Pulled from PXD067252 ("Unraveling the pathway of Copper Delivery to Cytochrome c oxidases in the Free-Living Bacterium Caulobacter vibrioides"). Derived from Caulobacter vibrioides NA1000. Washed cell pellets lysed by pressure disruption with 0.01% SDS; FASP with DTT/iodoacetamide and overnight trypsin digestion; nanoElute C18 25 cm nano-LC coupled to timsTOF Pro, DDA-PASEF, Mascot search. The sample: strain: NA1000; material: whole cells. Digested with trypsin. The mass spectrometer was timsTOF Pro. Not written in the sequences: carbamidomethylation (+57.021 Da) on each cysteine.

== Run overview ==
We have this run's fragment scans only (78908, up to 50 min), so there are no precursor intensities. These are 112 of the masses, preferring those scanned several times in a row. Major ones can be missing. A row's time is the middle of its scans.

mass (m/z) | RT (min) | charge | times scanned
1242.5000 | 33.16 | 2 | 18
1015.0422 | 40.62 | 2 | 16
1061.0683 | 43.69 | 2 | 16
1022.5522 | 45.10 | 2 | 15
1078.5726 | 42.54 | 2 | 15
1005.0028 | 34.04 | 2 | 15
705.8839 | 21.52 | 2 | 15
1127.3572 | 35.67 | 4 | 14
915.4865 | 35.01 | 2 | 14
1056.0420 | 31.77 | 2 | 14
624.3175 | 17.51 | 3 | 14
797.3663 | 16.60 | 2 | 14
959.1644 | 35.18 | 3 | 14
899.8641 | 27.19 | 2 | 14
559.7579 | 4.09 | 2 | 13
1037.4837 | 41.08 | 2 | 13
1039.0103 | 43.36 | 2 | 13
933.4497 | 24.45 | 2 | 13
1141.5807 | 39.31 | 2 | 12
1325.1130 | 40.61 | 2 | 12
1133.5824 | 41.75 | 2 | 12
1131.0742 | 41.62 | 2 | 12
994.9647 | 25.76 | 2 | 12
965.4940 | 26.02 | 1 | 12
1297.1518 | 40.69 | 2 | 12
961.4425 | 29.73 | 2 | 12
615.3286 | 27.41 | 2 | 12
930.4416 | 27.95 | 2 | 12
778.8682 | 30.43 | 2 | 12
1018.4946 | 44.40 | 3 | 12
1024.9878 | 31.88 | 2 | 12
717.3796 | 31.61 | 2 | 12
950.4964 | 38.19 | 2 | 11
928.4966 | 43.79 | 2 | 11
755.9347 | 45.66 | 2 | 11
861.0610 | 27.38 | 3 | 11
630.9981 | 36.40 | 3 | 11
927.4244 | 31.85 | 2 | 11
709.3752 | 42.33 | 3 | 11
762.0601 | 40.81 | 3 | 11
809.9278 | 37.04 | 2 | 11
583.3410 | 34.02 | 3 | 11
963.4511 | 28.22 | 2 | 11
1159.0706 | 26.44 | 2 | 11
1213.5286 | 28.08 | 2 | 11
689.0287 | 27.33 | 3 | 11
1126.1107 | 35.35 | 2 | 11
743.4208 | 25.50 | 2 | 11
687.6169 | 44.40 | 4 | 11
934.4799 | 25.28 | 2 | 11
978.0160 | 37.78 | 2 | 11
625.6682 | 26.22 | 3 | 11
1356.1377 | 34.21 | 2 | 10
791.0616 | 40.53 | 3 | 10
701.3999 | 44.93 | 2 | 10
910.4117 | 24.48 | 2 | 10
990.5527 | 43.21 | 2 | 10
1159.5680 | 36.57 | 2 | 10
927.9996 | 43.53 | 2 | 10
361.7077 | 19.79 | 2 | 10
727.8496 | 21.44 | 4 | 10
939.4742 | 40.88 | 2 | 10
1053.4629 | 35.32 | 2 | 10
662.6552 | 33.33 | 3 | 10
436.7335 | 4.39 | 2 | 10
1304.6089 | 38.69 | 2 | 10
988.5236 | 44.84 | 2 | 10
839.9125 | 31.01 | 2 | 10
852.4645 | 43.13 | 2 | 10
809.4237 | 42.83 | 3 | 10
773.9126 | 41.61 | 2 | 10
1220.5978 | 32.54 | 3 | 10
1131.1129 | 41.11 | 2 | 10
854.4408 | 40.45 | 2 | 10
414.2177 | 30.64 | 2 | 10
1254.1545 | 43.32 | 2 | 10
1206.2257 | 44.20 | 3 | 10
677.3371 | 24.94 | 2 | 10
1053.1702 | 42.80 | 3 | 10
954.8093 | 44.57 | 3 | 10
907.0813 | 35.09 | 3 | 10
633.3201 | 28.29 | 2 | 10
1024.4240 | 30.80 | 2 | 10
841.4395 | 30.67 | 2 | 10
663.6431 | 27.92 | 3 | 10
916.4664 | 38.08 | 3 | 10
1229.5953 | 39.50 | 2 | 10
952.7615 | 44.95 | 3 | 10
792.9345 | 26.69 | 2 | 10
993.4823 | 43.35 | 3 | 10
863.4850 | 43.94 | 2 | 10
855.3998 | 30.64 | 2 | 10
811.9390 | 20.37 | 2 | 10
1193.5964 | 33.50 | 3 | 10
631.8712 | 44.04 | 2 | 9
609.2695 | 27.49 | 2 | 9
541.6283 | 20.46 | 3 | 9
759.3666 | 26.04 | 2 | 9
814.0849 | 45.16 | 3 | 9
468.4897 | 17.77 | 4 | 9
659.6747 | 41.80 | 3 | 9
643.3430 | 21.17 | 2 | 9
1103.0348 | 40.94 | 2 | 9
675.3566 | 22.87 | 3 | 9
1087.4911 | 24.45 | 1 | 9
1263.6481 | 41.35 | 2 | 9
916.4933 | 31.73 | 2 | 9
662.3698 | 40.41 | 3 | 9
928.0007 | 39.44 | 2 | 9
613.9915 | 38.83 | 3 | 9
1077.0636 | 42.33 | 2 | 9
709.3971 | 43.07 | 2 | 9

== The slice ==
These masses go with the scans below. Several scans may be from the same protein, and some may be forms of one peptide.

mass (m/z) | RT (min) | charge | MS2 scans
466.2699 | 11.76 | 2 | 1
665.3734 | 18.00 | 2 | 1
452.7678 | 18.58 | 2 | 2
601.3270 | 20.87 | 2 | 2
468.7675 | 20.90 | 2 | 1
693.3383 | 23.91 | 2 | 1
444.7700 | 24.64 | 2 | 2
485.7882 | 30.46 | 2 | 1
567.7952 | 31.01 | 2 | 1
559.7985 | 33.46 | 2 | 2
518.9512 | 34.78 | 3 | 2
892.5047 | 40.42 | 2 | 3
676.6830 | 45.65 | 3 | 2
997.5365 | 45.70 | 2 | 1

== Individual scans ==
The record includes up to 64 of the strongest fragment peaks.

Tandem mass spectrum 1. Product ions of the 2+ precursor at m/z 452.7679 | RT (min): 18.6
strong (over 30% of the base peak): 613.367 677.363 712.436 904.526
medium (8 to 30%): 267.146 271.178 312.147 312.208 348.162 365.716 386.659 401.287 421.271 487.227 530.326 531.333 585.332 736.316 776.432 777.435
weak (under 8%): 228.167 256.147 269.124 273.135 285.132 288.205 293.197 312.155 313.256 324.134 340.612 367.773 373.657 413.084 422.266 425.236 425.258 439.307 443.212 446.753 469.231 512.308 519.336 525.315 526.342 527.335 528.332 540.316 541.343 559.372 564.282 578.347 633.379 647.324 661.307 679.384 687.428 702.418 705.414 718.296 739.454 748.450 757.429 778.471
Ion assignments: y2 +LR (288.205); y3 +I (401.287); y4 +E (530.326); y5 +M[+15.9949] (677.363); y6 +V (776.432); b2 +KV (228.167); b6(2+) (365.716); y2-17 (271.178); y5-64 (613.367); y6-64 (712.436); b4-17 (487.227); parent (904.526)
Rank 1: KVM[+15.9949]EILR
Conf.: firm

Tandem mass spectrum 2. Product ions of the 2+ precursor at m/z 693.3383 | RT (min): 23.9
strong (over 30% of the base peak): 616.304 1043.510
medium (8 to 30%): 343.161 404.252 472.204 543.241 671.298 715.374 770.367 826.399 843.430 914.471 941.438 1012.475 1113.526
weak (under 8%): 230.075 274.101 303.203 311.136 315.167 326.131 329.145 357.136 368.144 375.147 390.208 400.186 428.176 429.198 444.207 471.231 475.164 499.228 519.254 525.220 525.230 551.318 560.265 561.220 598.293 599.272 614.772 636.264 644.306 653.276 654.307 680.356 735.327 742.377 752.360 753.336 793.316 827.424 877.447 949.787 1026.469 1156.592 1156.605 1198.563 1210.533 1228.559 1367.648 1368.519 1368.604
Ion assignments: y4 (390.208); y5 +E (519.254); y6 +P (616.304); y7 +V (715.374); y8 +Q (843.430); y9 +A (914.471); y10 +E (1043.510); y11 +I (1156.592); b2 +ND (230.075); b3 +I (343.161); b4 +E (472.204); b5 +A (543.241); b6 +Q (671.298); b7 +V (770.367); y6-18 (598.293); y6-17 (599.272); y8-17 (826.399); b3-17 (326.131); b5-18 (525.230); b7-18 (752.360); b7-17 (753.336); a3 (315.167); a4 (444.207); a7 (742.377); EAQ-18 internal (311.136); EAQ internal (329.145); DIEA internal (429.198)
Rank 1: NDIEAQVPEGTGR
Conf.: firm
Likely co-fragmented peptide: SADTANM[+15.9949]EFTVGK (2+), giving b3 (274.101); y3 (303.203); b4 (375.147); y4 (404.252); y5 (551.318); y6 (680.356); y8 (941.438); y9 (1012.475); y10 (1113.526)

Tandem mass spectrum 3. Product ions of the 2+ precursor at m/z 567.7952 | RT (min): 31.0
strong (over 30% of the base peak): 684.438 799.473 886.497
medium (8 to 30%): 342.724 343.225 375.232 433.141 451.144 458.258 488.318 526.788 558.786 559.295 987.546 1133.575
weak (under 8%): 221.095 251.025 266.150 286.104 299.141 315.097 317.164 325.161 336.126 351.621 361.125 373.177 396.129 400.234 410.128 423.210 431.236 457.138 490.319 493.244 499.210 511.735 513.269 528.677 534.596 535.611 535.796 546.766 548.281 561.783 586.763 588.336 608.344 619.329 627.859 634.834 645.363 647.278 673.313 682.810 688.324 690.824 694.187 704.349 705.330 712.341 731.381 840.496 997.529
Ion assignments: y3 +SIR (375.232); y4 +L (488.318); y6 +PV (684.438); y6(2+) (342.724); y7 +D (799.473); y7(2+) (400.234); y8 +S (886.497); y9 +T (987.546); b3 +M[+15.9949]TS (336.126); b4 +D (451.144); b6 +PV (647.278); b4-18 (433.141); a2 (221.095); parent-64(2+) (535.796); parent-18(2+) (558.786)
Rank 1: M[+15.9949]TSDPVLSIR
Conf.: firm

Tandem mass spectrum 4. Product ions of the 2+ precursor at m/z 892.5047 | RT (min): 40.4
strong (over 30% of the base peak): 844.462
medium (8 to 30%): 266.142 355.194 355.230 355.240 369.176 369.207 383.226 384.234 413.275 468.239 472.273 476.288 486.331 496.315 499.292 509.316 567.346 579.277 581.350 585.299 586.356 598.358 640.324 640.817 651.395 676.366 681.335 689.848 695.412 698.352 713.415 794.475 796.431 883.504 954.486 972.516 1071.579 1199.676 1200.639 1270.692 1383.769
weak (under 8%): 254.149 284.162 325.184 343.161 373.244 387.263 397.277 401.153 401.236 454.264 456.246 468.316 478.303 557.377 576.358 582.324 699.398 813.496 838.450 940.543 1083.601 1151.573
Ion assignments: y4 (476.288); y8 (844.462); y9 +Q (972.516); y10 +V (1071.579); y13 +AGA (1270.692); y14 +L (1383.769); b4 (401.236); b8 (713.415); b10 +VQ (940.543); b3-18 (284.162); b4-18 (383.226); b5-18 (496.315); b6-18 (567.346); b8-18 (695.412); b9-18 (794.475); a4 (373.244); parent-18(2+) (883.504); VQP internal (325.184); PGDV internal (369.176)
Rank 1: LTSVLAGAVQPGDVVMVK
Conf.: good

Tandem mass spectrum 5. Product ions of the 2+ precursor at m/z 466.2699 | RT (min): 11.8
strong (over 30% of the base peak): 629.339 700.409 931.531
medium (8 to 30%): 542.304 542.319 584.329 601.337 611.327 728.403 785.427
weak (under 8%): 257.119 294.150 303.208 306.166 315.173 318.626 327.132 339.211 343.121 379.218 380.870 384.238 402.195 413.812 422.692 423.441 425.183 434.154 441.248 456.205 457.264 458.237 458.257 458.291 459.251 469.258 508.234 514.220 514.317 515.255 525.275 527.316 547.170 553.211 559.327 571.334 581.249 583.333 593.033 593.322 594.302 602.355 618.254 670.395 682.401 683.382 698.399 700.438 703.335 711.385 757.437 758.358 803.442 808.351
Ion assignments: y3 +VGK (303.208); b4 (384.238); b6 +TG (542.304); b7 +S (629.339); b7(2+) (315.173); b8 +V (728.403); b9 +G (785.427); y8-18 (700.409); y9-18(2+) (379.218); b6-17 (525.275); b7-18 (611.327); b7-18(2+) (306.166); b8-17 (711.385); a9 (757.437); parent-18(2+) (457.264); parent (931.531)
Rank 1: RGAVTGSVGK
Conf.: good

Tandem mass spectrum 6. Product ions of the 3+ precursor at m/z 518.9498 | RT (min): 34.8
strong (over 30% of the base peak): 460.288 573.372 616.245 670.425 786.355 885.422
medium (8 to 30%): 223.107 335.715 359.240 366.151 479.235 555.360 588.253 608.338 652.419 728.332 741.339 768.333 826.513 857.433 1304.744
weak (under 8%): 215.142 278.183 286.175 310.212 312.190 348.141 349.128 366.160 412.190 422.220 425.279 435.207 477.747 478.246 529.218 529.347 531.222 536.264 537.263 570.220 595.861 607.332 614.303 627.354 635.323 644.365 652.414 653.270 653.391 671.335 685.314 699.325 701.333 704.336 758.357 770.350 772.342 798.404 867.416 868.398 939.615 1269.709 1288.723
Ion assignments: y3 +LAR (359.240); y4 +T (460.288); y5 +L (573.372); y6 +P (670.425); y6(2+) (335.715); y8 +GV (826.513); y12 (1304.744); b5 (616.245); b7 +IG (786.355); b8 +V (885.422); y5-18 (555.360); y5-18(2+) (278.183); y6-18 (652.414); y12-17(2+) (644.365); b8-18 (867.416); b8-17 (868.398); a2 (223.107); a5 (588.253); a7 (758.357); TLA internal (286.175); VPL internal (310.212); PLT internal (312.190); NNH internal (366.151); PLTL internal (425.279); NNHI internal (479.235); YNNH internal (529.218)
Rank 1: SYNNHIGVPLTLAR
Conf.: firm

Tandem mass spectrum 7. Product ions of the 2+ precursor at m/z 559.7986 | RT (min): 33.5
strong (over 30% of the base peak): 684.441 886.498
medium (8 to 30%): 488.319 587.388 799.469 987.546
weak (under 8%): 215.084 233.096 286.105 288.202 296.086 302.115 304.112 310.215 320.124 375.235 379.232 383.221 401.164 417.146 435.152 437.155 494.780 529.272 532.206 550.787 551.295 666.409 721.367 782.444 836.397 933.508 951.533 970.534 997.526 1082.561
Relative to scan 3, this peptide measures about 15.99 Da lighter. Shared peaks include that scan's y3, y4, y6, y7, y8 and y9. Shifted by that mass: that scan's b3 to 320.124, b4 to 435.152.
Ion assignments: y2 +IR (288.202); y3 +S (375.235); y4 +L (488.319); y5 +V (587.388); y6 +P (684.441); y7 +D (799.469); y8 +S (886.498); y9 +T (987.546); b2 +MT (233.096); b3 +S (320.124); b4 +D (435.152); b5 +P (532.206); y7-17 (782.444); b2-18 (215.084); b3-18 (302.115); b4-18 (417.146); parent-18(2+) (550.787); TSD-18 internal (286.105); TSD internal (304.112); PVL internal (310.215); TSDP internal (401.164)
Rank 1: MTSDPVLSIR
Conf.: firm

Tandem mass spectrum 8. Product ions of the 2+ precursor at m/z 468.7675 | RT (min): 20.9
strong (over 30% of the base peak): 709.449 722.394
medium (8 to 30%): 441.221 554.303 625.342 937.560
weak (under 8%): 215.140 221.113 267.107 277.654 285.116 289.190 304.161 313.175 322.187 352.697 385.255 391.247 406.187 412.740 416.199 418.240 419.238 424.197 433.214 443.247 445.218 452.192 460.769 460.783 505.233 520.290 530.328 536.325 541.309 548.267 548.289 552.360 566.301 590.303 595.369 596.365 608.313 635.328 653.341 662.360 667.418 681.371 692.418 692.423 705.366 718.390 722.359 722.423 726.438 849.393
Ion assignments: y2 +ER (304.161); y3 +H (441.221); y4 +L (554.303); y4(2+) (277.654); y5 +A (625.342); y5(2+) (313.175); y6 +P (722.394); y7(2+) +L (418.240); b2 +TL (215.140); y3-17 (424.197); y5-17 (608.313); y6-17 (705.366); y6-18(2+) (352.697); HE internal (267.107); ALH internal (322.187); PALH internal (419.238)
Rank 1: TLPALHER
Conf.: firm

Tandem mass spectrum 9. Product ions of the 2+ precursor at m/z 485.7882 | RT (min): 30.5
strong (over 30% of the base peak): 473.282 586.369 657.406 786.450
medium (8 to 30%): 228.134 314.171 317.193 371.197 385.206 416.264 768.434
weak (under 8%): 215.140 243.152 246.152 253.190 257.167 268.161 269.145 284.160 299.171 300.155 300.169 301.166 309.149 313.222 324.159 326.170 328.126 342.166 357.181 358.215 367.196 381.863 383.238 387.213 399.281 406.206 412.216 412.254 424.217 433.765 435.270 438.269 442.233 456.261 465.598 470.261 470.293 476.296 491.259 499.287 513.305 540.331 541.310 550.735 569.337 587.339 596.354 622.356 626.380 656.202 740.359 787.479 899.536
Ion assignments: y2 +AR (246.152); y3 +A (317.193); y4 +V (416.264); y5 +G (473.282); y6 +L (586.369); y7 +A (657.406); y8 +E (786.450); y9 +L (899.536); b3 +ALE (314.171); b4 +A (385.206); y3-17 (300.169); y5-17 (456.261); y6-17 (569.337); y8-18 (768.434); b4-18 (367.196); GVA internal (228.134); GVAA internal (299.171)
Rank 1: ALEALGVAAR
Conf.: firm

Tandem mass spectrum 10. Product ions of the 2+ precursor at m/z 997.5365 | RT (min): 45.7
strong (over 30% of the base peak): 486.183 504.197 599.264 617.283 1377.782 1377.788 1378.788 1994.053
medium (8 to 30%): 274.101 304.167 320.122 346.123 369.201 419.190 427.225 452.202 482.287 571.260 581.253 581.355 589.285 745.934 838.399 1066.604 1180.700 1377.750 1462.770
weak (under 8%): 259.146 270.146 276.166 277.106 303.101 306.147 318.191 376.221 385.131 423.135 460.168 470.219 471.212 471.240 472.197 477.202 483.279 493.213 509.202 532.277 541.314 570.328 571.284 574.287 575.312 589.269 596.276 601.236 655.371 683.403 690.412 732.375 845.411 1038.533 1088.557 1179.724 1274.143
Ion assignments: y3 +GHR (369.201); y4 +I (482.287); y5 +V (581.355); y10 (1066.604); y13 +PTL (1377.782); y14(2+) +I (745.934); b3 +GTD (274.101); b5 +ET (504.197); b6 +I (617.283); b4-18 (385.131); b5-18 (486.183); b6-18 (599.264); a6 (589.285); y13+i (1378.788)
Rank 1: GTDETIPTLAEALTVIGHR
Conf.: good

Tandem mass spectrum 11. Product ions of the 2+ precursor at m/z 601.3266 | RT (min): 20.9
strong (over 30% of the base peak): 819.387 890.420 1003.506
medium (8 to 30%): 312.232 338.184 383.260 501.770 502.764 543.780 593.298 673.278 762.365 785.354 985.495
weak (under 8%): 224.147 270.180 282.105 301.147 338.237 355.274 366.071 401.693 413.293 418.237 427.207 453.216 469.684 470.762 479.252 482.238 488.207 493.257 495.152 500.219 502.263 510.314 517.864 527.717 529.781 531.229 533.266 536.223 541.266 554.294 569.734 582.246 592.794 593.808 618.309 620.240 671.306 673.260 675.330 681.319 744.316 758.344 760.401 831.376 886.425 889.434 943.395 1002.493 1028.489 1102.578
Ion assignments: y4 (418.237); y6 +EA (618.309); y7 +G (675.330); y8 +S (762.365); y9 +G (819.387); y10 +A (890.420); y11 +I (1003.506); y11(2+) (502.263); y12 +V (1102.578); b3 +VVI (312.232); b4 +A (383.260); y6-17(2+) (301.147); y11-18 (985.495); y11-18(2+) (493.257); a4 (355.274); y11(2+)+i (502.764)
Rank 1: VVIAGSGEAAEAK
Conf.: firm

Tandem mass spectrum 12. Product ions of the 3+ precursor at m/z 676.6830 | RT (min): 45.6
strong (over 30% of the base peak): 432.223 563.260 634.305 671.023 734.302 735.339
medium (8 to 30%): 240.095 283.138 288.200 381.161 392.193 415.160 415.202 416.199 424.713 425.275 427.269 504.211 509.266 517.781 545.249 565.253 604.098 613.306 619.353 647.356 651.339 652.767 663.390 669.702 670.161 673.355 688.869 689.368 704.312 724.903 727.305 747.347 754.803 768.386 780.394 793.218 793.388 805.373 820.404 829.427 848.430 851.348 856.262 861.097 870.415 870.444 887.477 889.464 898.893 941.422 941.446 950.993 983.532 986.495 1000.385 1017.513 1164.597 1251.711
Ion assignments: y4 (432.223); y5 +M (563.260); y6 +A (634.305); y7 +T (735.339); y8 +L (848.430); y8(2+) (424.713); b5 (415.202); b12(2+) (647.356); y5-18 (545.249); y8-17(2+) (416.199); y13-18(2+) (724.903); b3-17 (240.095); b13-18(2+) (688.869); b13-17(2+) (689.368)
Rank 1: QAGSAFKPFVFLTAMEAGR
Conf.: good

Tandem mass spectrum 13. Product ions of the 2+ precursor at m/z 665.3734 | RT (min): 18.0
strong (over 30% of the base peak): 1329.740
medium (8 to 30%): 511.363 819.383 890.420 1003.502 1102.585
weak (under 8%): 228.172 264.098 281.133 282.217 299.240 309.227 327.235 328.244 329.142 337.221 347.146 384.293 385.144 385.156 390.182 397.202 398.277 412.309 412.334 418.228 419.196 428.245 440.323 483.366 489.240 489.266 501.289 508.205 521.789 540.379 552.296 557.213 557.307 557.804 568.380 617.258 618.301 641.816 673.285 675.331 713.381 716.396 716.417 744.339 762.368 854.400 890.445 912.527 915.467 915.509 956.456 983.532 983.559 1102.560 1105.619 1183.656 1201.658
Against scan 11, the neutral mass is about 128.09 Da heavier. The peaks in common include scan 11's y4, y6, y7, y8, y9, y10, y11 and y12. Shifted by that mass: scan 11's b3 to 440.323 (b4 here), b4 to 511.363 (b5 here).
Ion assignments: y4 (418.228); y5 +A (489.266); y6 +E (618.301); y7 +G (675.331); y8 +S (762.368); y9 +G (819.383); y10 +A (890.420); y11 +I (1003.502); y12 +V (1102.585); y13 +V (1201.658); b2 +KV (228.172); b3 +V (327.235); b4 +I (440.323); b5 +A (511.363); b6 +G (568.380); b10 (912.527); b11 +A (983.559); y8-18 (744.339); b3-18 (309.227); a3 (299.240); a5 (483.366); parent (1329.740)
Rank 1: KVVIAGSGEAAEAK
Conf.: firm

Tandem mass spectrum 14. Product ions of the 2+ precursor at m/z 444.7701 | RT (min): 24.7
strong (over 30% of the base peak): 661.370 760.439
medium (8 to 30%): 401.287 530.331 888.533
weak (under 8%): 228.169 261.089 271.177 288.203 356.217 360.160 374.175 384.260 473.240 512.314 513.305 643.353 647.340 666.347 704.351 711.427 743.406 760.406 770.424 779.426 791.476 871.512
Relative to scan 1, this peptide measures about 16.00 Da lighter. Recurring here: scan 1's b2, y2, y3 and y4. Moved by the same mass: that scan's y5 to 661.370, y6 to 760.439.
Ion assignments: y2 +LR (288.203); y3 +I (401.287); y4 +E (530.331); y5 +M (661.370); y6 +V (760.439); b2 +KV (228.169); y2-17 (271.177); y3-17 (384.260); y4-18 (512.314); y4-17 (513.305); y6-17 (743.406); parent (888.533); ME internal (261.089); EIL internal (356.217); VME internal (360.160); MEI internal (374.175); VMEI internal (473.240)
Rank 1: KVMEILR
Conf.: firm

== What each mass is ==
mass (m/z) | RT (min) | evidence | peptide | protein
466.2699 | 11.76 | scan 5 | RGAVTGSVGK | murF
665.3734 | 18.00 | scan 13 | KVVIAGSGEAAEAK | precorrin-2 dehydrogenase (A0A0H3C2J6)
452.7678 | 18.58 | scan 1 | KVM[+15.9949]EILR | phnC
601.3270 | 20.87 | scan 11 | VVIAGSGEAAEAK | precorrin-2 dehydrogenase (A0A0H3C2J6)
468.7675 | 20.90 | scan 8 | TLPALHER | precorrin-2 dehydrogenase (A0A0H3C2J6)
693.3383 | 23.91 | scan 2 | NDIEAQVPEGTGR | precorrin-2 dehydrogenase (A0A0H3C2J6)
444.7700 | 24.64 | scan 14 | KVMEILR | phnC
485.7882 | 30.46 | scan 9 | ALEALGVAAR | murF
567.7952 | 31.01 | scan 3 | M[+15.9949]TSDPVLSIR | phnC
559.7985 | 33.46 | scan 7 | MTSDPVLSIR | phnC
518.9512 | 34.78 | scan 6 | SYNNHIGVPLTLAR | murF
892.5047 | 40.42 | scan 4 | LTSVLAGAVQPGDVVMVK | murF
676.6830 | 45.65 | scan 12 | QAGSAFKPFVFLTAMEAGR | pbpX
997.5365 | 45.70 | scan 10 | GTDETIPTLAEALTVIGHR | Glycerophosphoryl diester phosphodiesterase (A0A0H3C9X0)

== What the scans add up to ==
- Scans 1, 3, 7 and 14: 2 peptides of Phosphonates import ATP-binding protein PhnC (phnC, Q9AB70). These scans cover residues 1-10 and 191-197 of its 264 residues.
- Scans 2, 8, 11 and 13: 4 peptides of precorrin-2 dehydrogenase (CCNA_00024, A0A0H3C2J6). These scans cover residues 14-27, 123-135 and 150-157 of its 296 residues.
- Scans 4, 5, 6 and 9: 4 peptides of UDP-N-acetylmuramoyl-tripeptide--D-alanyl-D-alanine ligase (murF, A0A0H3C9K8). These scans cover residues 84-93, 101-110, 133-146 and 422-439 of its 462 residues.